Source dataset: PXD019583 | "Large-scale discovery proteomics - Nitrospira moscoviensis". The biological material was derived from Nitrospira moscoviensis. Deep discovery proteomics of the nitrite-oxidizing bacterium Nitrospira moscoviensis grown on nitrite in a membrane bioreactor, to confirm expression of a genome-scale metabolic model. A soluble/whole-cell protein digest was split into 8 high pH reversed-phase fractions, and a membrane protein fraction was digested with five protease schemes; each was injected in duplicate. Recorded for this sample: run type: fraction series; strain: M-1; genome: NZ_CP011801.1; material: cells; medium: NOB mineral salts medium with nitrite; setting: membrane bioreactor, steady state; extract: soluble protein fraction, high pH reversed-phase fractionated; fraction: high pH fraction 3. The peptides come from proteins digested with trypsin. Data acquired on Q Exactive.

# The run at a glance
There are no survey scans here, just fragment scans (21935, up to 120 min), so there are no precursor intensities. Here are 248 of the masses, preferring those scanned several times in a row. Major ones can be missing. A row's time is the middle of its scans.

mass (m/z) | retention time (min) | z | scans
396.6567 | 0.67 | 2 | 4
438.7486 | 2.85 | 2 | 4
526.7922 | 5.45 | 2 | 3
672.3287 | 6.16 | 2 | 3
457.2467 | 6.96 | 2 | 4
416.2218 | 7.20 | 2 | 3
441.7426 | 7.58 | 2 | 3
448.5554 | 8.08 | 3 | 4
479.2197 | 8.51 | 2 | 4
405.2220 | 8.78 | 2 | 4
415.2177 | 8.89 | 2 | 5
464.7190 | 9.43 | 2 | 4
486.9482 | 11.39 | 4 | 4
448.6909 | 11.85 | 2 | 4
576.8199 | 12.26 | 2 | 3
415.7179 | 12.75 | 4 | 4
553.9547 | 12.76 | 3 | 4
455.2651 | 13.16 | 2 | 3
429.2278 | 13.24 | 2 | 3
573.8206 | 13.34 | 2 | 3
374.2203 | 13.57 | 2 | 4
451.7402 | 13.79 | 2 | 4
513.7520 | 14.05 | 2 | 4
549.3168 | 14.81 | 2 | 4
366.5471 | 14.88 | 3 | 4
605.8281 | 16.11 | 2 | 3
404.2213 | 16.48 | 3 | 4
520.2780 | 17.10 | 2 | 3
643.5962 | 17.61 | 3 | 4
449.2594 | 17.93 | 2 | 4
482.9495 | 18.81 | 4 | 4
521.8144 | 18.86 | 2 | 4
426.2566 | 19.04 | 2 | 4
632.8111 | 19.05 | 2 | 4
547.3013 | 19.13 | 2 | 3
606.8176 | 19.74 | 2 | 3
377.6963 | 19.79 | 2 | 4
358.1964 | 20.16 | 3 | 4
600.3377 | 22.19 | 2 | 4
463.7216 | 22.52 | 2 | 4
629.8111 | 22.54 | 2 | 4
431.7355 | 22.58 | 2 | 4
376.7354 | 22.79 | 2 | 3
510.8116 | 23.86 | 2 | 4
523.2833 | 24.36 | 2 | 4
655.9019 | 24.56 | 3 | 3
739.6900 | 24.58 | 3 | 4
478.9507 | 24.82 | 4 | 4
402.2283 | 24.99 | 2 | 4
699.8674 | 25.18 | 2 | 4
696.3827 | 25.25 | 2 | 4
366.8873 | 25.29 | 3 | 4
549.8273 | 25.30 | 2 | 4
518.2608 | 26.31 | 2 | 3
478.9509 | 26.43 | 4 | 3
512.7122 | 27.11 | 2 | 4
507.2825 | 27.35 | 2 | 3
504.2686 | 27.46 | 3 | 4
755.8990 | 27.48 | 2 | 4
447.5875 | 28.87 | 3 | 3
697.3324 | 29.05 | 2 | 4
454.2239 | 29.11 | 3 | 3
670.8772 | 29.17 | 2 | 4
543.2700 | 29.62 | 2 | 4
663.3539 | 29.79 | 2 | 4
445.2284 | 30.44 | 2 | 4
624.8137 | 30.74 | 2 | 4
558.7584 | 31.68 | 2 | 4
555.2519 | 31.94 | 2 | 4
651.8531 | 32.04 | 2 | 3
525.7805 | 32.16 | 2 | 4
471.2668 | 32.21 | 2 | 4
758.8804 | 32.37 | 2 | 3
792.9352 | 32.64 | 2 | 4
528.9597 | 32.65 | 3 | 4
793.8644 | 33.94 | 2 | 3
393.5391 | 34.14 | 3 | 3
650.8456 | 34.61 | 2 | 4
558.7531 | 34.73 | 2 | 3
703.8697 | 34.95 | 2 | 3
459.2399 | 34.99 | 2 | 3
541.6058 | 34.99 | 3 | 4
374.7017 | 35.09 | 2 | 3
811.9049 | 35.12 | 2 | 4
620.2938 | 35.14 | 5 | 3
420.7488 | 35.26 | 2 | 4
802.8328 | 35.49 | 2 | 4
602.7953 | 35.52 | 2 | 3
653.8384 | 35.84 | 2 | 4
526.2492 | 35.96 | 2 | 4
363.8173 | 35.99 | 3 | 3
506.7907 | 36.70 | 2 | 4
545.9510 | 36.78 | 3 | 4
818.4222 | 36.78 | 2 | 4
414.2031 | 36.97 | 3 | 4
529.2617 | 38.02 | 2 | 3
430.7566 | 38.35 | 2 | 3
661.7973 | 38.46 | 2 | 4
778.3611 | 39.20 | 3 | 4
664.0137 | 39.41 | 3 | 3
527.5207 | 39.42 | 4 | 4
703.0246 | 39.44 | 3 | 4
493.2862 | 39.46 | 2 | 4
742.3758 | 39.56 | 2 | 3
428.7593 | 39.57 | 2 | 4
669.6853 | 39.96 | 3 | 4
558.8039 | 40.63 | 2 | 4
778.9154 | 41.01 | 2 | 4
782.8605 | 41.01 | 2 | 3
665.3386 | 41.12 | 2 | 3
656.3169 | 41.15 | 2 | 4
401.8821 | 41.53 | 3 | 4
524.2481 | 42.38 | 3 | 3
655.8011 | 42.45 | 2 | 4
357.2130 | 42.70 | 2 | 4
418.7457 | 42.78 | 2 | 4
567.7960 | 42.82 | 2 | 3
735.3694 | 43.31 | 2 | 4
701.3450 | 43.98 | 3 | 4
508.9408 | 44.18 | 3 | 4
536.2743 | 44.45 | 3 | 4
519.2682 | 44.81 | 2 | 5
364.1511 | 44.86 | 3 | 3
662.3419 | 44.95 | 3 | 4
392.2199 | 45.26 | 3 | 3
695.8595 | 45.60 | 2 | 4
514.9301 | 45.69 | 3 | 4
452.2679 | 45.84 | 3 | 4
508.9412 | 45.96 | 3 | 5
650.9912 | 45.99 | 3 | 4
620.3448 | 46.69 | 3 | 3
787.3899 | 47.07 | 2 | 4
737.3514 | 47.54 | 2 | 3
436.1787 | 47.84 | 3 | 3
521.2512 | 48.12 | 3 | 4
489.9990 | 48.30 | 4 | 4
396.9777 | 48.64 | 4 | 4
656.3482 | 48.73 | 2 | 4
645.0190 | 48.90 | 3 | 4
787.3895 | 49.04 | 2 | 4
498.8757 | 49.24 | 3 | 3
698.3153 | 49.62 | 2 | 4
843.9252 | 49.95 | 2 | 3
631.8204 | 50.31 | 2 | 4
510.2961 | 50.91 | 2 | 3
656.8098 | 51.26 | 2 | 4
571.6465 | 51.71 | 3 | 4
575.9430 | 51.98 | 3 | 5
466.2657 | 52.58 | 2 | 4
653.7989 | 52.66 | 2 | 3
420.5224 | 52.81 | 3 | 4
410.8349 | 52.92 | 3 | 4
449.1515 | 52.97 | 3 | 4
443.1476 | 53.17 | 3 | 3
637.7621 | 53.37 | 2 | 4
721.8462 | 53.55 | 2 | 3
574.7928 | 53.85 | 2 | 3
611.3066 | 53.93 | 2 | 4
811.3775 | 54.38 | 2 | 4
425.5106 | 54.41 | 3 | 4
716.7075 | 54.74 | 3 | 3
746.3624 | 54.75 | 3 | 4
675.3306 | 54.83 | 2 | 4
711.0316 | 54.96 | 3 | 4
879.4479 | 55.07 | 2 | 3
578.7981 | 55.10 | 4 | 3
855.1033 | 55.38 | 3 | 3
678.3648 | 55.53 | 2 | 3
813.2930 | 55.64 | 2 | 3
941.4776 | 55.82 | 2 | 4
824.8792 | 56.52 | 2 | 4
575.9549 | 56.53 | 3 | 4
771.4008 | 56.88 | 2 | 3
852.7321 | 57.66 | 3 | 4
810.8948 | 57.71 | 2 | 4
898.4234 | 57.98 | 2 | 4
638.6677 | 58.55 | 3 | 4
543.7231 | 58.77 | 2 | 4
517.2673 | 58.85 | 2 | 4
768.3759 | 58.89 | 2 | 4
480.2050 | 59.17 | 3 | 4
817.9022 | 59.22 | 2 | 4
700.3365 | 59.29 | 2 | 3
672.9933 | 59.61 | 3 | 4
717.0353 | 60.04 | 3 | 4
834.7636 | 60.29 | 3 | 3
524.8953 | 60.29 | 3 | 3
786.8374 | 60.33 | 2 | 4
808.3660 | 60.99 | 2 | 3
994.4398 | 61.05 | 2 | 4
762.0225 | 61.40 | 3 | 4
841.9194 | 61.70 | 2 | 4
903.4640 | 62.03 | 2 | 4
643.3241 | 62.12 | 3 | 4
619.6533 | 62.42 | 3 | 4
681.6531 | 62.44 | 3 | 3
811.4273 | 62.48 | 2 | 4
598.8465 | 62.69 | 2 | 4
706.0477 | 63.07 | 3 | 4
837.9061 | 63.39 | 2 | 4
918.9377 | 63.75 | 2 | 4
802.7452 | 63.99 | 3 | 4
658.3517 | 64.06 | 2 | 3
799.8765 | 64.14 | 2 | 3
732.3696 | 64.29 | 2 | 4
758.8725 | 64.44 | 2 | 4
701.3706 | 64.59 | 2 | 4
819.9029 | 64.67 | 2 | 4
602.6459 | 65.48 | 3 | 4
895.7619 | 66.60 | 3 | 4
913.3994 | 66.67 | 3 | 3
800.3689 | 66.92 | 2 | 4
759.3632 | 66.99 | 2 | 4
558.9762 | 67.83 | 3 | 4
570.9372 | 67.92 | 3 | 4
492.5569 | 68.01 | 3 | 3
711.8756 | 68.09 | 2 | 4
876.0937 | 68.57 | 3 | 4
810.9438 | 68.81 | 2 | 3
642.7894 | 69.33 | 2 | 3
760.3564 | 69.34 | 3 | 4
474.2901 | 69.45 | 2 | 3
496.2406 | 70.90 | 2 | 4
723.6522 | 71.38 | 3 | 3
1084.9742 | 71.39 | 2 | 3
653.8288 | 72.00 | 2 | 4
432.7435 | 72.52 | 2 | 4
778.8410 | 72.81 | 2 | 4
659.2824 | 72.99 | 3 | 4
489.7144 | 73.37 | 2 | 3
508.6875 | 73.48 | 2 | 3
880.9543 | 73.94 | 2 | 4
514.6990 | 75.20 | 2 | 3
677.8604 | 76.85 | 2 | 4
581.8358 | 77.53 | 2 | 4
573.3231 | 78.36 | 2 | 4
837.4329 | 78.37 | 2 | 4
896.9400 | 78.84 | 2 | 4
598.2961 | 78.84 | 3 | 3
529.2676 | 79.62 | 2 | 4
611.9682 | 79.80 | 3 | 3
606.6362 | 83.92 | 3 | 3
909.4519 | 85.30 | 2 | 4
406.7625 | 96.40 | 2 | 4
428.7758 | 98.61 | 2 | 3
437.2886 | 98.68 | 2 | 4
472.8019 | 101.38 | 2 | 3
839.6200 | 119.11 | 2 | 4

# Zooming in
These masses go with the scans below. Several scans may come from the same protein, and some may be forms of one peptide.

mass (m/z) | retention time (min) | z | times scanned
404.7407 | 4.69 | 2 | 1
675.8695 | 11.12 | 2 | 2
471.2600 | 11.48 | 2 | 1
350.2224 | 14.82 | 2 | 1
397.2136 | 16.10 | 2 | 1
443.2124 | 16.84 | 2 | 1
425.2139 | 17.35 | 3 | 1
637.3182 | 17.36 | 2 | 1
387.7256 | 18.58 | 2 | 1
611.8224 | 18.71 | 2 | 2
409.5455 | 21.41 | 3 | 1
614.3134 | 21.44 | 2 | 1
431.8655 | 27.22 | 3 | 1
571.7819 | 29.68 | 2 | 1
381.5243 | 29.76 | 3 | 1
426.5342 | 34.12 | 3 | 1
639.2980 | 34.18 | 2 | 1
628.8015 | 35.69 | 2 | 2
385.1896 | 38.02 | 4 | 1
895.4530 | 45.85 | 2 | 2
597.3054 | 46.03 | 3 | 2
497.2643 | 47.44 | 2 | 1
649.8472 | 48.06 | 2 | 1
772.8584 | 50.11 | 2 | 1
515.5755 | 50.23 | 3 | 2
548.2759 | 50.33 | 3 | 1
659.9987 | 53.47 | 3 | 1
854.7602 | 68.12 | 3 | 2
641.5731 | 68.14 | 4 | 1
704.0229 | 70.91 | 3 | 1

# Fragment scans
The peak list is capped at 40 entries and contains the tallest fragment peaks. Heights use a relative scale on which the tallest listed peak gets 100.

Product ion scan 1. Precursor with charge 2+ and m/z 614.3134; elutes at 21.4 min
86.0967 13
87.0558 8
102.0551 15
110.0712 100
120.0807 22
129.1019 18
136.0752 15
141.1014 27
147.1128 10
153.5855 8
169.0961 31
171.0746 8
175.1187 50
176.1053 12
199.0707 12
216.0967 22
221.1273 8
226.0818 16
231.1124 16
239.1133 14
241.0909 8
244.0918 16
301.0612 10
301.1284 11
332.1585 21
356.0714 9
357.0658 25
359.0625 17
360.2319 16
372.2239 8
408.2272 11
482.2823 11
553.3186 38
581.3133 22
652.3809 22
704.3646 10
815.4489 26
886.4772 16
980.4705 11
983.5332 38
Top hit: NEPAYVAHVAR selected as M+1, 0.99
Source protein: Putative deoxyribonuclease YabD (yabD, A0A0K2GG65)
Assignments: y1 = 175.1187, y4 = 482.2823, y5 = 553.3186, y6 = 652.3809, y7 = 815.4489, y7 2+ = 408.2272, y8 = 886.4772, y9 = 983.5332, b2 = 244.0918, b2-H2O = 226.0818, a1 = 87.0558, a2 = 216.0967, int(PA-CO) = 141.1014, int(PA) = 169.0961, int(PAY) = 332.1585, immonium E = 102.0551, immonium H = 110.0712, immonium Y = 136.0752

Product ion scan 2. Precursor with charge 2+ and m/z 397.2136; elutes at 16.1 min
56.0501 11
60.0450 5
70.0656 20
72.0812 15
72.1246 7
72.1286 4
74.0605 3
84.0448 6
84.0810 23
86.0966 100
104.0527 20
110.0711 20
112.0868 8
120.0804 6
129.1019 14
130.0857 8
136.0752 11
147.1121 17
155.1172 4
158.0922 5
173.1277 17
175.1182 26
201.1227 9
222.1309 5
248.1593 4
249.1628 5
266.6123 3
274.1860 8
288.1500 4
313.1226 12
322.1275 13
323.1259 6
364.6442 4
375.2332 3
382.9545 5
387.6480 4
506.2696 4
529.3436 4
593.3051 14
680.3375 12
Top hit: LSSMTVR, 0.99
Source protein: Cytochrome c (NITMOv2_3980, A0A0K2GHM1)
Assignments: y1 = 175.1182, y2 = 274.1860, y3 = 375.2332, y4 = 506.2696, y5 = 593.3051, y6 = 680.3375, b2 = 201.1227, y1-NH3 = 158.0922, a2 = 173.1277, immonium S = 60.0450, immonium V = 72.0812, immonium T = 74.0605, immonium L/I = 86.0966, immonium M = 104.0527, immonium R-NH3 = 112.0868

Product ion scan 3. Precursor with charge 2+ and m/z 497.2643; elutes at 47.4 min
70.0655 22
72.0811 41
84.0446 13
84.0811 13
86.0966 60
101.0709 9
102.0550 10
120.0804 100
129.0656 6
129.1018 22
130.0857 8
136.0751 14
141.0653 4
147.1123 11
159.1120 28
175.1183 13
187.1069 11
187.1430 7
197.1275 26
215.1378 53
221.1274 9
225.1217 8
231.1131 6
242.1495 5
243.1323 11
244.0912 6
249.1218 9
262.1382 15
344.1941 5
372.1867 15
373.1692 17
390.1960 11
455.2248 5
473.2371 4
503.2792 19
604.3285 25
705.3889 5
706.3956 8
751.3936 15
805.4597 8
Top hit: ELFTLQDK, 0.99
Source protein: DUF4340 domain-containing protein (NITMOv2_1172, A0A0K2G9H5)
Assignments: y1 = 147.1123, y2 = 262.1382, y4 = 503.2792, y6 = 751.3936, b2 = 243.1323, b3 = 390.1960, b5 = 604.3285, y1-H2O = 129.1018, y1-NH3 = 130.0857, y3-NH3 = 373.1692, b2-H2O = 225.1217, b3-H2O = 372.1867, b4-H2O = 473.2371, a1 = 102.0550, a2 = 215.1378, int(FT-CO) = 221.1274, int(FT-H2O) = 231.1131, int(LQ) = 242.1495, int(QD) = 244.0912, int(FT) = 249.1218, immonium E-H2O = 84.0446, immonium K-NH3 = 84.0811, immonium L/I = 86.0966, immonium Q = 101.0709, immonium F = 120.0804

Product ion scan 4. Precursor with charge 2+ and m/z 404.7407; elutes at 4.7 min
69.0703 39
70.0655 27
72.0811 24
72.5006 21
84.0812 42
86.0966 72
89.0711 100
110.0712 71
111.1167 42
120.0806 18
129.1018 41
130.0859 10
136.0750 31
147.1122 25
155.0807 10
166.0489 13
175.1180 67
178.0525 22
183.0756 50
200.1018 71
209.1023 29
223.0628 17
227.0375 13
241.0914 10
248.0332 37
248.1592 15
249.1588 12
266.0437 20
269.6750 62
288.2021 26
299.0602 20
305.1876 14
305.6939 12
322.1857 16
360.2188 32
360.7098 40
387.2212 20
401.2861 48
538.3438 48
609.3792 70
Top hit: AQAHLIR, 0.99
Source protein: Putative 23S rRNA methyltransferase RlmB (NITMOv2_3165, A0A0K2GFD9)
Assignments: y1 = 175.1180, y2 = 288.2021, y3 = 401.2861, y4 = 538.3438, y4 2+ = 269.6750, y5 = 609.3792, b2 = 200.1018, y6-NH3 2+ = 360.7098, b2-NH3 = 183.0756, int(AH) = 209.1023, int(AHL) = 322.1857, immonium L/I = 86.0966, immonium H = 110.0712

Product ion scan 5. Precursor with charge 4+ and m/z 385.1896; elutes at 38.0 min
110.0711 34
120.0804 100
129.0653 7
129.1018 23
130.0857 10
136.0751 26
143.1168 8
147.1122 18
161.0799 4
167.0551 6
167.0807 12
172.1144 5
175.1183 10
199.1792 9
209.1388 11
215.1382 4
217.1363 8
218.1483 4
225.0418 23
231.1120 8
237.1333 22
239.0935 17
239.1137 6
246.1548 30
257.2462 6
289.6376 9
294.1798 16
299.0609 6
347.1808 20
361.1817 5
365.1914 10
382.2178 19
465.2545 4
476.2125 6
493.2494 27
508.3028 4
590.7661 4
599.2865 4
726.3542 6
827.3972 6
Top hit: MLIDTHTHLDDAR, 0.99
Source protein: Putative deoxyribonuclease YabD (yabD, A0A0K2GG65)
Assignments: y1 = 175.1183, y2 = 246.1548, y3 = 361.1817, y4 = 476.2125, y6 = 726.3542, y7 = 827.3972, y10 2+ = 590.7661, a2 = 217.1363, immonium H = 110.0711

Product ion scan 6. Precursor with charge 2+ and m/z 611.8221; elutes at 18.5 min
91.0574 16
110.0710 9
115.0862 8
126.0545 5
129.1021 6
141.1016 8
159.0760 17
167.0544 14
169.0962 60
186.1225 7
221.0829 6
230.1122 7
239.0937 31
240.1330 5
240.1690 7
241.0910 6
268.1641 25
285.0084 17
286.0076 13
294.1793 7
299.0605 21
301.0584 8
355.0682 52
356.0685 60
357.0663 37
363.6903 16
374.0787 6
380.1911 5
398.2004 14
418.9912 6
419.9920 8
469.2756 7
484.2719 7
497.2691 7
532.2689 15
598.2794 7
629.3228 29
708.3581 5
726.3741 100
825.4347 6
Top hit: TGAPAVPPPSGSGK, 0.90
Source protein: Large ribosomal subunit protein bL17 (rplQ, A0A0K2GAN0)
Assignments: y6 = 532.2689, y7 = 629.3228, y8 = 726.3741, y8 2+ = 363.6903, y9 = 825.4347, b2 = 159.0760, b3 = 230.1122, b5 = 398.2004, b6 = 497.2691, y1-H2O = 129.1021, y2-H2O = 186.1225, y8-H2O = 708.3581, b5-H2O = 380.1911, a6 = 469.2756, int(APA) = 240.1330, int(PAV) = 268.1641, int(VPP) = 294.1793

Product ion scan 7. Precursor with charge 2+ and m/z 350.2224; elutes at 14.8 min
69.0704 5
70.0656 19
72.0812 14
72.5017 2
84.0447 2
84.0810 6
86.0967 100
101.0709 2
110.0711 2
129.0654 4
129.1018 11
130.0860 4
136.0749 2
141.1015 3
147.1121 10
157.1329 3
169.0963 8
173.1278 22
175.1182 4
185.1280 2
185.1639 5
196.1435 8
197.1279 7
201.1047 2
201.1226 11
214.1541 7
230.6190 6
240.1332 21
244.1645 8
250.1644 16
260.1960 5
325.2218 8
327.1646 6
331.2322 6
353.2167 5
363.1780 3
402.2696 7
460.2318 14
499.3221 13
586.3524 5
Top hit: ISPAAIK, 0.99
Source protein: DUF4340 domain-containing protein (NITMOv2_1172, A0A0K2G9H5)
Assignments: y1 = 147.1121, y2 = 260.1960, y3 = 331.2322, y4 = 402.2696, y5 = 499.3221, y5 2+ = 250.1644, y6 = 586.3524, b2 = 201.1226, y1-H2O = 129.1018, y1-NH3 = 130.0860, a2 = 173.1278, int(PA-CO) = 141.1015, int(AI-CO) = 157.1329, int(PA) = 169.0963, int(AI) = 185.1280, int(PAA) = 240.1332, int(SPAA) = 327.1646, int(PAAI) = 353.2167, immonium P = 70.0656, immonium K-NH3 = 84.0810, immonium L/I = 86.0967

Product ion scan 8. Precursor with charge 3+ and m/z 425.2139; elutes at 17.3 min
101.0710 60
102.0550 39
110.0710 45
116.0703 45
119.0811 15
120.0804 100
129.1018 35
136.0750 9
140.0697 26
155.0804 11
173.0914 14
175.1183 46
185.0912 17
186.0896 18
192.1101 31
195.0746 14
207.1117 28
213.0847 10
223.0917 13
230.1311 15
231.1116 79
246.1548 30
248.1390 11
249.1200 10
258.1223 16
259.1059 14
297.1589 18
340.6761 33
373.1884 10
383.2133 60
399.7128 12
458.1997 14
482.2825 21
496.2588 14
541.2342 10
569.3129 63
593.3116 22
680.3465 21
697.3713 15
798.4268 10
Top hit: QFEATQSVHAR, 0.99
Source protein: Putative regulatory protein FmdB zinc ribbon domain-containing protein (NITMOv2_1099, A0A0K2G9B5)
Assignments: y1 = 175.1183, y2 = 246.1548, y3 = 383.2133, y3 2+ = 192.1101, y4 = 482.2825, y5 = 569.3129, y6 = 697.3713, y7 2+ = 399.7128, y6-NH3 = 680.3465, y6-NH3 2+ = 340.6761, b2-H2O = 258.1223, b2-NH3 = 259.1059, b4-H2O = 458.1997, a1 = 101.0710, a2 = 248.1390, int(AT-H2O) = 155.0804, int(AT) = 173.0914, immonium E = 102.0550, immonium H = 110.0710, immonium F = 120.0804

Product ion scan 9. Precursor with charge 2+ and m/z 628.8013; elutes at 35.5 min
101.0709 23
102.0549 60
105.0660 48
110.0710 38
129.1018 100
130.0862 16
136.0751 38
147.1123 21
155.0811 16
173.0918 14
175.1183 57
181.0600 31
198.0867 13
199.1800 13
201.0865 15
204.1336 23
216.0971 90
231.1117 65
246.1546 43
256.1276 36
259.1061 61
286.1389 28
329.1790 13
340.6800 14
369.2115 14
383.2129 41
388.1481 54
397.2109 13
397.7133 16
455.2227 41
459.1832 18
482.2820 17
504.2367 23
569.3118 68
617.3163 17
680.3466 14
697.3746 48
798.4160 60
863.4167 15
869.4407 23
Relative to scan 8, this peptide measures about 17.03 Da lighter. Recurring here: scan 8's y1, y2, y3, y4, y5 and y6.
Top hit: [-17.0265]-QFEATQSVHAR, 0.99
Source protein: Putative regulatory protein FmdB zinc ribbon domain-containing protein (NITMOv2_1099, A0A0K2G9B5)
Assignments: y1 = 175.1183, y2 = 246.1546, y3 = 383.2129, y4 = 482.2820, y5 = 569.3118, y6 = 697.3746, y7 = 798.4160, b2 = 259.1061, b3 = 388.1481, b4 = 459.1832, y6-NH3 = 680.3466, a2 = 231.1117, int(AT-H2O) = 155.0811, int(AT) = 173.0918, int(QS-H2O) = 198.0867, int(EA) = 201.0865, int(QS) = 216.0971, immonium Q = 101.0709, immonium E = 102.0549, immonium H = 110.0710

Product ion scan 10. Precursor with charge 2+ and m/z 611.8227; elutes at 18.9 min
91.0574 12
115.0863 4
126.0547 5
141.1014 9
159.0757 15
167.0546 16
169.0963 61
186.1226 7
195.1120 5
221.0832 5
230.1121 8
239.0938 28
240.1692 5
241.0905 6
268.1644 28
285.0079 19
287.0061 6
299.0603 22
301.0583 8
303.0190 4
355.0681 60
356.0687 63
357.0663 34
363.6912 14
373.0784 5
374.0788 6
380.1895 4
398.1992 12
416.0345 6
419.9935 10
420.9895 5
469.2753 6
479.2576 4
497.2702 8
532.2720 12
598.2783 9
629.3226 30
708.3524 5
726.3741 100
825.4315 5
Same precursor as scan 6 and at about the same time. Shared peaks include that scan's b2, b3, b5, b6, y6, y7, y8 and y8 2+.
Top hit: TGAPAVPPPSGSGK, 0.90
Source protein: Large ribosomal subunit protein bL17 (rplQ, A0A0K2GAN0)
Assignments: y6 = 532.2720, y7 = 629.3226, y8 = 726.3741, y8 2+ = 363.6912, b2 = 159.0757, b3 = 230.1121, b5 = 398.1992, b6 = 497.2702, y2-H2O = 186.1226, b5-H2O = 380.1895, b6-H2O = 479.2576, a6 = 469.2753, int(PAV) = 268.1644

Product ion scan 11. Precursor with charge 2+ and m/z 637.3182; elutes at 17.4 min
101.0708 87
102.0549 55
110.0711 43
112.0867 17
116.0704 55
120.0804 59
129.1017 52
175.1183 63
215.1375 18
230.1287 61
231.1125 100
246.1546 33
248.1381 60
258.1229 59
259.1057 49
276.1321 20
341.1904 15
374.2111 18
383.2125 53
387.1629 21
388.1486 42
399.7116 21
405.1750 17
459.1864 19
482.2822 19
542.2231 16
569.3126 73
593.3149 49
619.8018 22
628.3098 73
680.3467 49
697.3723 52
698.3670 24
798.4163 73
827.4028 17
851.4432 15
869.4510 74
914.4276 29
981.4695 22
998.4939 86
The same neutral mass as scan 8, at another charge and at about the same time. Shared peaks include that scan's y1, y2, y3, y4, y5, y6 and y7 2+.
Top hit: QFEATQSVHAR, 0.99
Source protein: Putative regulatory protein FmdB zinc ribbon domain-containing protein (NITMOv2_1099, A0A0K2G9B5)
Assignments: y1 = 175.1183, y2 = 246.1546, y3 = 383.2125, y4 = 482.2822, y5 = 569.3126, y6 = 697.3723, y7 = 798.4163, y7 2+ = 399.7116, y8 = 869.4510, y9 = 998.4939, b2 = 276.1321, b3 = 405.1750, y6-NH3 = 680.3467, y8-H2O = 851.4432, y9-NH3 = 981.4695, b2-H2O = 258.1229, b2-NH3 = 259.1057, b3-H2O = 387.1629, b3-NH3 = 388.1486, b4-NH3 = 459.1864, a1 = 101.0708, a2 = 248.1381, prec-H2O 2+ = 628.3098, immonium E = 102.0549, immonium H = 110.0711, immonium R-NH3 = 112.0867, immonium F = 120.0804

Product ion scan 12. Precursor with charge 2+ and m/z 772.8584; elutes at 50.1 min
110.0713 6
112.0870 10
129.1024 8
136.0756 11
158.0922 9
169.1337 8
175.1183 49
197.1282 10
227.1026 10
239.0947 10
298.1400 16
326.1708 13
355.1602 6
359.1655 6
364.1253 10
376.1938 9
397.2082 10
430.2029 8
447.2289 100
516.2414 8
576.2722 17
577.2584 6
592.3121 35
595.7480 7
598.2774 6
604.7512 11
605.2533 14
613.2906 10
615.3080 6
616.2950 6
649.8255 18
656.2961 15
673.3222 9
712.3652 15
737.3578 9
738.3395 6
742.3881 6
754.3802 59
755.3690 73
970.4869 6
Top hit: MDDGRVEVFTGYR, 0.90
Source protein: Glutamate dehydrogenase (gdhA, A0A0K2G876)
Assignments: y1 = 175.1183, y6 = 742.3881, y8 = 970.4869, y10 2+ = 592.3121, y11 2+ = 649.8255, y1-NH3 = 158.0922, immonium R-NH3 = 112.0870, immonium Y = 136.0756

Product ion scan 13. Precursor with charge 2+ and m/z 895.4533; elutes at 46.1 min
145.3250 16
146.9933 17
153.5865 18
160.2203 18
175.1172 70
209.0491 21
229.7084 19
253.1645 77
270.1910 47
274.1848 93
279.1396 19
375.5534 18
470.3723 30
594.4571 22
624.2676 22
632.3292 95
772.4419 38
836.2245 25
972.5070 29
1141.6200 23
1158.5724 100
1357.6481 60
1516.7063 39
Top hit: IRYPIEAEADQTEVR, 0.99
Source protein: DUF4340 domain-containing protein (NITMOv2_1172, A0A0K2G9H5)
Assignments: y1 = 175.1172, y2 = 274.1848, y5 = 632.3292, y12 = 1357.6481, b2 = 270.1910, b6 = 772.4419, b8 = 972.5070, b10 = 1158.5724, b13 = 1516.7063, b2-NH3 = 253.1645

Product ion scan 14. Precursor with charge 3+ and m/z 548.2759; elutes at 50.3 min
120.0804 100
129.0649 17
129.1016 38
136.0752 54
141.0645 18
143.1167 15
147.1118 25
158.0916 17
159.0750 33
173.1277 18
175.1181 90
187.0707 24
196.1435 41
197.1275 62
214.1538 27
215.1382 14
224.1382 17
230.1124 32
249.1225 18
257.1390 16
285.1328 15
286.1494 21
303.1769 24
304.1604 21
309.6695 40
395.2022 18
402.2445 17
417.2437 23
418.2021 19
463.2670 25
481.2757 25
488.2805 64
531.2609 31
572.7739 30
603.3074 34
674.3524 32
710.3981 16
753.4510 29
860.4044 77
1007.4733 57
Top hit: QLASVHFGEADAIER, 0.99
Source protein: Putative deoxyribonuclease YabD (yabD, A0A0K2GG65)
Assignments: y1 = 175.1181, y2 = 304.1604, y3 = 417.2437, y4 = 488.2805, y5 = 603.3074, y8 = 860.4044, y9 = 1007.4733, y10 2+ = 572.7739, y1-NH3 = 158.0916, y2-H2O = 286.1494, b2-H2O = 224.1382, b5-H2O = 481.2757, b6-H2O 2+ = 309.6695, a2 = 214.1538, int(AS-H2O) = 141.0645, int(AS) = 159.0750, int(GE) = 187.0707, int(HF-CO) = 257.1390, int(HF) = 285.1328, int(ASVH) = 395.2022, immonium F = 120.0804

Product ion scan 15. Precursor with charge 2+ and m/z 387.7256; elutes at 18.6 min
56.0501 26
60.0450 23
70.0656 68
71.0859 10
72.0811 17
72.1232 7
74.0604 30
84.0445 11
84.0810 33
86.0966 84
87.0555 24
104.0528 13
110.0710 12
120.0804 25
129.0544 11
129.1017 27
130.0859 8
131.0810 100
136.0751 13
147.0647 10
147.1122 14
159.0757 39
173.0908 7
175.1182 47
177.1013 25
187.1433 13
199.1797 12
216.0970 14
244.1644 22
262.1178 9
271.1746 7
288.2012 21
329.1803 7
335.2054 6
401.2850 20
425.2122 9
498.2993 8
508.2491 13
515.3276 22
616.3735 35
Top hit: SATNLLR, 0.99
Source protein: Antitoxin (NITMOv2_3997, A0A0K2GHG8)
Assignments: y1 = 175.1182, y2 = 288.2012, y3 = 401.2850, y4 = 515.3276, y5 = 616.3735, b2 = 159.0757, y2-NH3 = 271.1746, y4-NH3 = 498.2993, y6-H2O 2+ = 335.2054, a1 = 60.0450, a2 = 131.0810, int(AT) = 173.0908, int(TN) = 216.0970, int(TNL) = 329.1803, immonium T = 74.0604, immonium L/I = 86.0966, immonium N = 87.0555

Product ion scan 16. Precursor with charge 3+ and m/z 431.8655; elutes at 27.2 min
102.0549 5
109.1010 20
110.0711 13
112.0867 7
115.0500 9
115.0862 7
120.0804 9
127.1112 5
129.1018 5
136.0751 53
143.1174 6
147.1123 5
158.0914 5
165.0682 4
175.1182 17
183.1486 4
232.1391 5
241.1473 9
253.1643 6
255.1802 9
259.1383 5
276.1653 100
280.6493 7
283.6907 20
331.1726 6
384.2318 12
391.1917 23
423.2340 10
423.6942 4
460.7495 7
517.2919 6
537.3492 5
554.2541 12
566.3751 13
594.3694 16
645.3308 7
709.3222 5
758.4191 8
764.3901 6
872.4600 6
Top hit: M[+15.9949]QELDTHTFR, 0.90
Source protein: Glutamate dehydrogenase (gdhA, A0A0K2G876)
Assignments: y1 = 175.1182, y3 = 423.2340, y4 2+ = 280.6493, y5 2+ = 331.1726, y1-NH3 = 158.0914, immonium E = 102.0549, immonium H = 110.0711, immonium R-NH3 = 112.0867, immonium F = 120.0804

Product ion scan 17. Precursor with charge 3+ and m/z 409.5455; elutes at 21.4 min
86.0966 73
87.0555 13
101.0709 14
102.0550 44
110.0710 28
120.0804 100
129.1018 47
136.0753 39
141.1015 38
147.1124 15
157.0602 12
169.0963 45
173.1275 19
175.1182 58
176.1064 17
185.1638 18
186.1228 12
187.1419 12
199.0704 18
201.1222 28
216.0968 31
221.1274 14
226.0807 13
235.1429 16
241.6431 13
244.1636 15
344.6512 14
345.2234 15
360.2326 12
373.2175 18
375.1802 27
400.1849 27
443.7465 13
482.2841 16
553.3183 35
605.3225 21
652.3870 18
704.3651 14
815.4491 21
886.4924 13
Top hit: NEPAYVAHVAR, 0.99
Source protein: Putative deoxyribonuclease YabD (yabD, A0A0K2GG65)
Assignments: y1 = 175.1182, y3 = 345.2234, y4 = 482.2841, y4 2+ = 241.6431, y5 = 553.3183, y6 = 652.3870, y7 = 815.4491, y8 = 886.4924, y8 2+ = 443.7465, b2-H2O = 226.0807, a1 = 87.0555, a2 = 216.0968, immonium E = 102.0550, immonium H = 110.0710, immonium Y = 136.0753

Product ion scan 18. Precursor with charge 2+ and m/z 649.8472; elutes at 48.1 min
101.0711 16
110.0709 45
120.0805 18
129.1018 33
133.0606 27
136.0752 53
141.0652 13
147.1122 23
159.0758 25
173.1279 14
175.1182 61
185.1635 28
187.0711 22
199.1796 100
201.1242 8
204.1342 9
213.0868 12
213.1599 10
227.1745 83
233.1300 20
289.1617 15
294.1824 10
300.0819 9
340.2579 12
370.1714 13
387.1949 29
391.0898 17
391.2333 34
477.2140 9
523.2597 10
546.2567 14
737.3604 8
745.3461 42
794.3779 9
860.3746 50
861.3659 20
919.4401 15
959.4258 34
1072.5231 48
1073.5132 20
Top hit: LILVDTQEPDR, 0.99
Source protein: CBS domain-containing protein (NITMOv2_1028, A0A0K2G9D0)
Assignments: y1 = 175.1182, y3 = 387.1949, y6 = 745.3461, y7 = 860.3746, y9 = 1072.5231, b2 = 227.1745, b3 = 340.2579, y3-NH3 = 370.1714, a2 = 199.1796, int(LV-CO) = 185.1635, int(PD) = 213.0868, int(LV) = 213.1599, immonium Q = 101.0711

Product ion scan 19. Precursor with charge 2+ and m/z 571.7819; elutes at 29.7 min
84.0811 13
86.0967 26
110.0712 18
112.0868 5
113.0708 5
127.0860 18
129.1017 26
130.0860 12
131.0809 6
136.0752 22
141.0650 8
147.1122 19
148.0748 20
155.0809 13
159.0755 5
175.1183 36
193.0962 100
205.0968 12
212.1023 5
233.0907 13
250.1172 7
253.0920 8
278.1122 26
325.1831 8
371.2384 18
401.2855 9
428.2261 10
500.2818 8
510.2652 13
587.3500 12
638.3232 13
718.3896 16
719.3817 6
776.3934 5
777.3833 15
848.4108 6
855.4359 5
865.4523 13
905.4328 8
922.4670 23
Top hit: ATDHMADIIR, 0.99
Source protein: Cysteine--tRNA ligase (cysS, A0A0K2GIP6)
Assignments: y1 = 175.1183, y3 = 401.2855, y5 = 587.3500, y6 = 718.3896, y7 2+ = 428.2261, b2-H2O = 155.0809, immonium L/I = 86.0967, immonium H = 110.0712, immonium R-NH3 = 112.0868

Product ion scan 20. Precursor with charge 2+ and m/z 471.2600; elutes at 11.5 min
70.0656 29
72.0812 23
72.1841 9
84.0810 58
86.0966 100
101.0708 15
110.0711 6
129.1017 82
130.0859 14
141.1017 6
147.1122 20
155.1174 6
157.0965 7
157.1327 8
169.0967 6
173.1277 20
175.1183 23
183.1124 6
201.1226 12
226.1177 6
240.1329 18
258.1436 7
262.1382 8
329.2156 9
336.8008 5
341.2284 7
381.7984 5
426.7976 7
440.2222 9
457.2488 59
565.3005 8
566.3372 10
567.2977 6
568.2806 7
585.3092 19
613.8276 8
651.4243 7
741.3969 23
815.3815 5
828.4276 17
Top hit: LSGVQPGQR, 0.99
Source protein: alcohol dehydrogenase (adh, A0A0K2GJZ1)
Assignments: y1 = 175.1183, y4 = 457.2488, y5 = 585.3092, y7 = 741.3969, y8 = 828.4276, b2 = 201.1226, b3 = 258.1436, y4-NH3 = 440.2222, y5-NH3 = 568.2806, b2-H2O = 183.1124, b3-H2O = 240.1329, b6-NH3 = 565.3005, a2 = 173.1277, int(GV-CO) = 129.1017, int(GV) = 157.0965, int(QP) = 226.1177, immonium P = 70.0656, immonium V = 72.0812, immonium L/I = 86.0966, immonium Q = 101.0708

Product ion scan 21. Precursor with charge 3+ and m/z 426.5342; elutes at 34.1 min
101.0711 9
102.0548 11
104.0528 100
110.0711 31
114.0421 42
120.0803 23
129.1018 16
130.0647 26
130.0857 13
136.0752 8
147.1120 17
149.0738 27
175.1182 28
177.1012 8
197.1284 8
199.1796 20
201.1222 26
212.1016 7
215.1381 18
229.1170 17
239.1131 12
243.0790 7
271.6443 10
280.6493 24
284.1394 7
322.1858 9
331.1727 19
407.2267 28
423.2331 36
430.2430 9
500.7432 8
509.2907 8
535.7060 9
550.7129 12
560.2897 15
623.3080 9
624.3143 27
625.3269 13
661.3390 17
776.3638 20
Relative to scan 16, the neutral mass is about 15.99 Da lighter. Shared peaks include scan 16's y1, y3, y4 2+ and y5 2+.
Top hit: MQELDTHTFR, 0.99
Source protein: Glutamate dehydrogenase (gdhA, A0A0K2G876)
Assignments: y1 = 175.1182, y2 = 322.1858, y3 = 423.2331, y4 = 560.2897, y4 2+ = 280.6493, y5 = 661.3390, y5 2+ = 331.1727, y6 = 776.3638, y4-H2O 2+ = 271.6443, y8-H2O 2+ = 500.7432, b2-NH3 = 243.0790, int(LD-CO) = 201.1222, int(LD) = 229.1170, int(TH) = 239.1131, immonium Q = 101.0711, immonium E = 102.0548, immonium M = 104.0528, immonium H = 110.0711, immonium F = 120.0803

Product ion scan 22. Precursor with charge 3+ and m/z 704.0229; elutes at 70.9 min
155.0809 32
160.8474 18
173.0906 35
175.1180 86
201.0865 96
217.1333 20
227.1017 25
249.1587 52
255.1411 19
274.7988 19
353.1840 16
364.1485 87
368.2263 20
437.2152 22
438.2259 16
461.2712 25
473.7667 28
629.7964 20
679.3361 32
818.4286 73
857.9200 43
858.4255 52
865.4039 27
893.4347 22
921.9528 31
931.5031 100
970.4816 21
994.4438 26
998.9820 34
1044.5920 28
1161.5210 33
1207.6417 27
Top hit: LGPGAPREPIQEADEIFDR, 0.99
Source protein: Oxygen sensor histidine kinase NreB (NITMOv2_2552, A0A0K2GDD9)
Assignments: y1 = 175.1180, y3 = 437.2152, y5 = 679.3361, y7 = 865.4039, y8 = 994.4438, y14 2+ = 857.9200, y15 2+ = 893.4347, y16 2+ = 921.9528, y17 2+ = 970.4816, y18 2+ = 998.9820, y14 2+ isotope = 858.4255
Apparently also in the isolation window: AEYLLDLEAGSVK [z=2] - b2 = 201.0865, b3 = 364.1485, y5 = 461.2712, b7 = 818.4286, y9 = 931.5031, y10 = 1044.5920

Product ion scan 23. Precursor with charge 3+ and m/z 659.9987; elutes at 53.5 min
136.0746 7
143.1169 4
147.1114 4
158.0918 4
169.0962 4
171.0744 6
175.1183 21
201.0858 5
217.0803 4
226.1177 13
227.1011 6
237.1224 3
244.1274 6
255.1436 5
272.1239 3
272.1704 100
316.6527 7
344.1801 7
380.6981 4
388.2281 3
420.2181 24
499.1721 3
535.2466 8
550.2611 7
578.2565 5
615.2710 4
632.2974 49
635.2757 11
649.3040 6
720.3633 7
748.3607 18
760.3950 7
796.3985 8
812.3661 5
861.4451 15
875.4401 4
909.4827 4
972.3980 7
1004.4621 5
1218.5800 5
Top hit: [-17.0265]-QLTDHGIIIEDKPDGTSR, 0.99
Source protein: Cysteine--tRNA ligase (cysS, A0A0K2GIP6)
Assignments: y1 = 175.1183, y4 = 420.2181, y5 = 535.2466, y6 = 632.2974, y6 2+ = 316.6527, y7 = 760.3950, y7 2+ = 380.6981, y9 = 1004.4621, b5 = 578.2565, b6 = 635.2757, b7 = 748.3607, b8 = 861.4451, y1-NH3 = 158.0918, y6-NH3 = 615.2710, a5 = 550.2611, a7 = 720.3633, int(TD) = 217.0803, int(DK) = 244.1274

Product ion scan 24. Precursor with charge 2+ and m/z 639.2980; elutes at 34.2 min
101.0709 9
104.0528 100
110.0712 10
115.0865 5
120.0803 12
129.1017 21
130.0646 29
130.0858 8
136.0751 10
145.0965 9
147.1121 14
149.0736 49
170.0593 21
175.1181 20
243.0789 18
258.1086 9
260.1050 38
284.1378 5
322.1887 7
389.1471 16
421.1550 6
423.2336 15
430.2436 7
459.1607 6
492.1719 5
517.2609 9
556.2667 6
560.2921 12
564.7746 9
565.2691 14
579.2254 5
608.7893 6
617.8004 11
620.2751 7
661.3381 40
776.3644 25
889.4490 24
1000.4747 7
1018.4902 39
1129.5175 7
Same neutral mass as scan 21, in a different charge state and at about the same time. Recurring here: that scan's y1, y2, y3, y4, y5 and y6.
Top hit: MQELDTHTFR, 0.99
Source protein: Glutamate dehydrogenase (gdhA, A0A0K2G876)
Assignments: y1 = 175.1181, y2 = 322.1887, y3 = 423.2336, y4 = 560.2921, y5 = 661.3381, y6 = 776.3644, y7 = 889.4490, y8 = 1018.4902, b2 = 260.1050, b3 = 389.1471, y8-H2O = 1000.4747, y9-NH3 = 1129.5175, y9-H2O 2+ = 564.7746, y9-NH3 2+ = 565.2691, b2-NH3 = 243.0789, int(QE) = 258.1086, immonium Q = 101.0709, immonium M = 104.0528, immonium H = 110.0712, immonium F = 120.0803

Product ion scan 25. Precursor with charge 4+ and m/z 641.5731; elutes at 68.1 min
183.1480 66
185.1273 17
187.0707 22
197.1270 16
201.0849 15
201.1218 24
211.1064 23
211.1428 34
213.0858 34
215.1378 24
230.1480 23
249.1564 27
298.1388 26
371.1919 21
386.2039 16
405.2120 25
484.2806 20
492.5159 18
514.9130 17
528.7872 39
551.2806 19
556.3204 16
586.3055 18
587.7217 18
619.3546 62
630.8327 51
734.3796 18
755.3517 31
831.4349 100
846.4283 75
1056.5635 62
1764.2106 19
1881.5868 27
Top hit: LYQPDVESGEAIAETKPDAPLYR selected as M+1, 0.60
Source protein: DUF4340 domain-containing protein (NITMOv2_1172, A0A0K2G9H5), if the peptide is right
Assignments: y5 = 619.3546, y6 = 734.3796, y7 = 831.4349, y11 2+ = 630.8327, b3 = 405.2120, y10-H2O 2+ = 586.3055, a2 = 249.1564, int(GEAI) = 371.1919

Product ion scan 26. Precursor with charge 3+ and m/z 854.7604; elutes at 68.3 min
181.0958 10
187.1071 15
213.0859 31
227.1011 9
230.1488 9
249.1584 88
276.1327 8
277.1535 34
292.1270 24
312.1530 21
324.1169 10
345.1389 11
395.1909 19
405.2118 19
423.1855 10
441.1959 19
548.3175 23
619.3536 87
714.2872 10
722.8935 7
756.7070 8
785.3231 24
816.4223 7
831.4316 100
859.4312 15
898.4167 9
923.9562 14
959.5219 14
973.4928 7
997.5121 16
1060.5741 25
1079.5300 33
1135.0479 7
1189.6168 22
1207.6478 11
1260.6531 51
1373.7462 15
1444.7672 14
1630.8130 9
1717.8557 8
Top hit: LYQPDVESGEAIAETKPDAPLYR, 0.99
Source protein: DUF4340 domain-containing protein (NITMOv2_1172, A0A0K2G9H5)
Assignments: y4 = 548.3175, y5 = 619.3536, y7 = 831.4316, y8 = 959.5219, y9 = 1060.5741, y10 = 1189.6168, y11 = 1260.6531, y12 = 1373.7462, y13 = 1444.7672, y13 2+ = 722.8935, y16 = 1717.8557, y16 2+ = 859.4312, y17 2+ = 923.9562, y18 2+ = 973.4928, y20 2+ = 1079.5300, b2 = 277.1535, b3 = 405.2118, y21-NH3 2+ = 1135.0479, a2 = 249.1584, int(PD) = 213.0859, int(TK) = 230.1488, int(YQ) = 292.1270, int(PDV) = 312.1530, int(SGEA) = 345.1389, int(PDVE) = 441.1959

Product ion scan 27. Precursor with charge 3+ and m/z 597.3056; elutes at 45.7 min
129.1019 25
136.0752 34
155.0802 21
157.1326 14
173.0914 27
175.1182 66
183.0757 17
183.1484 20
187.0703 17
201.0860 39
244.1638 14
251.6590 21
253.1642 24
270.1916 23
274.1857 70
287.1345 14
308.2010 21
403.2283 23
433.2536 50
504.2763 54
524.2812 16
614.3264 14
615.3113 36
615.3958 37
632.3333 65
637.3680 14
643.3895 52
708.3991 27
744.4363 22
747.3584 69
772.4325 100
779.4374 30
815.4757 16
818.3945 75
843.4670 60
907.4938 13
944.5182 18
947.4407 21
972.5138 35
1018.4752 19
The same neutral mass as scan 13, in a different charge state and at about the same time. Shared peaks include scan 13's b2, b6, b8, y1, y2 and y5.
Top hit: IRYPIEAEADQTEVR, 0.99
Source protein: DUF4340 domain-containing protein (NITMOv2_1172, A0A0K2G9H5)
Assignments: y1 = 175.1182, y2 = 274.1857, y3 = 403.2283, y4 = 504.2763, y5 = 632.3333, y6 = 747.3584, y7 = 818.3945, y8 = 947.4407, y9 = 1018.4752, b2 = 270.1916, b3 = 433.2536, b5 = 643.3895, b6 = 772.4325, b7 = 843.4670, b8 = 972.5138, y5-H2O = 614.3264, y5-NH3 = 615.3113, b2-NH3 = 253.1642, a5 = 615.3958, a6 = 744.4363, a7 = 815.4757, a8 = 944.5182, int(EA-CO) = 173.0914, int(EA-H2O) = 183.0757, int(AD) = 187.0703, int(EA) = 201.0860, immonium Y = 136.0752
Apparently also in the isolation window: ESAQAALSYVR [z=2] - y4 = 524.2812, y5 = 637.3680, y6 = 708.3991, y7 = 779.4374, y8 = 907.4938

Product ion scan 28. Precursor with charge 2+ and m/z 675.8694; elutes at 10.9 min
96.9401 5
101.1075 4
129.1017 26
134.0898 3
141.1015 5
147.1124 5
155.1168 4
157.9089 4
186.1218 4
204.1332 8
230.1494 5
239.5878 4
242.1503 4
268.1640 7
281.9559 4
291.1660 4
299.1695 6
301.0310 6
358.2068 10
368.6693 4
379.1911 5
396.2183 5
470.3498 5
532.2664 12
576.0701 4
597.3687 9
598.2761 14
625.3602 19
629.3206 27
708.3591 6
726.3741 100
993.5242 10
Compared with scan 10, this peptide measures about 128.09 Da heavier. The peaks in common include scan 10's y6, y7 and y8. Shifted by that mass: scan 10's b3 to 358.2068 (b4 here), b6 to 625.3602 (b7 here).
Top hit: KTGAPAVPPPSGSGK, 0.99
Source protein: Large ribosomal subunit protein bL17 (rplQ, A0A0K2GAN0)
Assignments: y1 = 147.1124, y2 = 204.1332, y3 = 291.1660, y6 = 532.2664, y7 = 629.3206, y8 = 726.3741, y11 = 993.5242, b2 = 230.1494, b4 = 358.2068, b7 = 625.3602, y1-H2O = 129.1017, y2-H2O = 186.1218, y8-H2O = 708.3591, a1 = 101.1075, a7 = 597.3687, int(PAV) = 268.1640

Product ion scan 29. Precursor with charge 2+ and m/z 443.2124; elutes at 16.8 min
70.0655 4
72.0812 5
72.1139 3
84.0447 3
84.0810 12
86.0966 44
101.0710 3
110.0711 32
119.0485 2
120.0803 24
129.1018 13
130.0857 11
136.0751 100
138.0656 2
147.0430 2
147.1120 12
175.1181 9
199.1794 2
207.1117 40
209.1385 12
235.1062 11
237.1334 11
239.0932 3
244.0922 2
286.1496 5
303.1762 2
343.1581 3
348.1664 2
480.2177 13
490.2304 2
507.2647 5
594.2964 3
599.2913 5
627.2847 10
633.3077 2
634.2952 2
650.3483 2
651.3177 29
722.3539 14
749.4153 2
Top hit: YAGSGFQR, 0.99
Source protein: Cysteine--tRNA ligase (cysS, A0A0K2GIP6)
Assignments: y1 = 175.1181, y2 = 303.1762, y4 = 507.2647, y5 = 594.2964, y6 = 651.3177, y7 = 722.3539, b2 = 235.1062, y2-NH3 = 286.1496, y6-H2O = 633.3077, y6-NH3 = 634.2952, a2 = 207.1117, immonium Q-NH3 = 84.0447, immonium Q = 101.0710, immonium F = 120.0803, immonium Y = 136.0751

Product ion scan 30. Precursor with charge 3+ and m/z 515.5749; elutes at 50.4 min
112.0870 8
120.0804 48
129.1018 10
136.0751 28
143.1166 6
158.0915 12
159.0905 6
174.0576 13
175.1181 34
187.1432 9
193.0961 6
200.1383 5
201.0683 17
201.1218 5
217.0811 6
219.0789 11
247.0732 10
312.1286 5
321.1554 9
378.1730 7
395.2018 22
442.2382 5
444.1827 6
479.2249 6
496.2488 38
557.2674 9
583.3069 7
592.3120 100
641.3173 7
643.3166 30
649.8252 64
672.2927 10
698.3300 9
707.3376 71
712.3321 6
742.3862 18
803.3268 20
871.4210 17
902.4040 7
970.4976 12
Same neutral mass as scan 12, in a different charge state and at about the same time. The peaks in common include scan 12's y1, y6, y8, y10 2+ and y11 2+.
Top hit: MDDGRVEVFTGYR, 0.99
Source protein: Glutamate dehydrogenase (gdhA, A0A0K2G876)
Assignments: y1 = 175.1181, y3 = 395.2018, y4 = 496.2488, y5 = 643.3166, y6 = 742.3862, y7 = 871.4210, y8 = 970.4976, y10 2+ = 592.3120, y11 2+ = 649.8252, y12 2+ = 707.3376, b2 = 247.0732, b7 = 803.3268, b8 = 902.4040, y1-NH3 = 158.0915, y2-NH3 = 321.1554, y3-NH3 = 378.1730, y4-NH3 = 479.2249, y10-H2O 2+ = 583.3069, y11-NH3 2+ = 641.3173, y12-H2O 2+ = 698.3300, a2 = 219.0789, int(GRVE) = 442.2382, int(DDGR) = 444.1827, immonium R-NH3 = 112.0870, immonium F = 120.0804, immonium Y = 136.0751

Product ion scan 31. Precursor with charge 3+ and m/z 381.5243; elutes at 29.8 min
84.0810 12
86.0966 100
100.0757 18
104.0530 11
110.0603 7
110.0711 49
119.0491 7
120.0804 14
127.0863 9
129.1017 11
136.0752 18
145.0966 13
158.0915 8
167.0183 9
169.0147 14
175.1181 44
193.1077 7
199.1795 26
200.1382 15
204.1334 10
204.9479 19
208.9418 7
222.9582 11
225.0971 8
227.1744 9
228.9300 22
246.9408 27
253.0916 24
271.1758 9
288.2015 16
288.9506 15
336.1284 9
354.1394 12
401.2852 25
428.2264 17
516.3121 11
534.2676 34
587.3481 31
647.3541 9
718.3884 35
Same neutral mass as scan 19, at another charge and at about the same time. Recurring here: scan 19's y1, y3, y5, y6 and y7 2+.
Top hit: ATDHMADIIR, 0.99
Source protein: Cysteine--tRNA ligase (cysS, A0A0K2GIP6)
Assignments: y1 = 175.1181, y2 = 288.2015, y3 = 401.2852, y4 = 516.3121, y5 = 587.3481, y6 = 718.3884, y7 2+ = 428.2264, y1-NH3 = 158.0915, y2-NH3 = 271.1758, a2 = 145.0966, int(II-CO) = 199.1795, int(DH-CO) = 225.0971, int(II) = 227.1744, int(DH) = 253.0916, int(TDH-H2O) = 336.1284, int(TDH) = 354.1394, immonium L/I = 86.0966, immonium M = 104.0530, immonium H = 110.0711

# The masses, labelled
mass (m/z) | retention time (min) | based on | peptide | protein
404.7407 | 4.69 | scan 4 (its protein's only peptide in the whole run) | AQAHLIR | Putative 23S rRNA methyltransferase RlmB (A0A0K2GFD9) (rests on one peptide)
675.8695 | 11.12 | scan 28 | KTGAPAVPPPSGSGK | rplQ
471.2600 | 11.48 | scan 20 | LSGVQPGQR | adh
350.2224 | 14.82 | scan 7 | ISPAAIK | DUF4340 domain-containing protein (A0A0K2G9H5)
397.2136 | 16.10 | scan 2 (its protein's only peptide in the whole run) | LSSMTVR | Cytochrome c (A0A0K2GHM1) (rests on one peptide)
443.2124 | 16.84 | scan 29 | YAGSGFQR | cysS
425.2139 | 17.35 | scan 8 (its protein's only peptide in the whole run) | QFEATQSVHAR | Putative regulatory protein FmdB zinc ribbon domain-containing protein (A0A0K2G9B5) (rests on one peptide)
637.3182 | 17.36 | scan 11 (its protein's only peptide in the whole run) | QFEATQSVHAR | Putative regulatory protein FmdB zinc ribbon domain-containing protein (A0A0K2G9B5) (rests on one peptide)
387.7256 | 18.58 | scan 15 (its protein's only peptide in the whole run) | SATNLLR | Antitoxin (A0A0K2GHG8) (rests on one peptide)
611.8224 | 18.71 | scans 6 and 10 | TGAPAVPPPSGSGK | rplQ
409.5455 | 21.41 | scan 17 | NEPAYVAHVAR | yabD
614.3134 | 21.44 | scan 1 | NEPAYVAHVAR selected as M+1 | yabD
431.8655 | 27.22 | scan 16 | M[+15.9949]QELDTHTFR | gdhA
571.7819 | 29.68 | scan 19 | ATDHMADIIR | cysS
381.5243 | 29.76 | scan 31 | ATDHMADIIR | cysS
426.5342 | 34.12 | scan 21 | MQELDTHTFR | gdhA
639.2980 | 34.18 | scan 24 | MQELDTHTFR | gdhA
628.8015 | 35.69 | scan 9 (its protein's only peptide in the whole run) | [-17.0265]-QFEATQSVHAR | Putative regulatory protein FmdB zinc ribbon domain-containing protein (A0A0K2G9B5) (rests on one peptide)
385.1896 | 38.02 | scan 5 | MLIDTHTHLDDAR | yabD
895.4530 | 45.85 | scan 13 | IRYPIEAEADQTEVR | DUF4340 domain-containing protein (A0A0K2G9H5)
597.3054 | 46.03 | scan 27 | IRYPIEAEADQTEVR | DUF4340 domain-containing protein (A0A0K2G9H5)
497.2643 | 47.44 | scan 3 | ELFTLQDK | DUF4340 domain-containing protein (A0A0K2G9H5)
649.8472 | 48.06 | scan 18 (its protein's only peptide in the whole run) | LILVDTQEPDR | CBS domain-containing protein (A0A0K2G9D0) (rests on one peptide)
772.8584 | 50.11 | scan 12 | MDDGRVEVFTGYR | gdhA
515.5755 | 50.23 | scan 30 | MDDGRVEVFTGYR | gdhA
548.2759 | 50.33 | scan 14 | QLASVHFGEADAIER | yabD
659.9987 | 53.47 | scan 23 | [-17.0265]-QLTDHGIIIEDKPDGTSR | cysS
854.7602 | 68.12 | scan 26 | LYQPDVESGEAIAETKPDAPLYR | DUF4340 domain-containing protein (A0A0K2G9H5)
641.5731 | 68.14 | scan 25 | LYQPDVESGEAIAETKPDAPLYR selected as M+1 (uncertain) | DUF4340 domain-containing protein (A0A0K2G9H5), if the peptide is right
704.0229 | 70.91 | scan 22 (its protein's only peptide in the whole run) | LGPGAPREPIQEADEIFDR | Oxygen sensor histidine kinase NreB (A0A0K2GDD9) (rests on one peptide)

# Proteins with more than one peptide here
- Scans 1, 5, 14 and 17: 3 peptides of Putative deoxyribonuclease YabD (yabD, A0A0K2GG65). These scans cover residues 1-13 and 217-242 of its 258 residues.
- Scans 3, 7, 13, 26 and 27: 4 peptides of DUF4340 domain-containing protein (NITMOv2_1172, A0A0K2G9H5). These scans cover residues 213-227, 275-304 and 309-316 of its 457 residues. Scan 25 may belong here too.
- Scans 6, 10 and 28: 2 peptides of Large ribosomal subunit protein bL17 (rplQ, A0A0K2GAN0). These scans cover residues 126-140 of its 142 residues.
- Scans 12, 16, 21, 24 and 30: 2 peptides of Glutamate dehydrogenase (gdhA, A0A0K2G876). These scans cover residues 1-10 and 48-60 of its 418 residues.
- Scans 19, 23, 29 and 31: 3 peptides of Cysteine--tRNA ligase (cysS, A0A0K2GIP6). These scans cover residues 114-123, 351-358 and 471-488 of its 491 residues.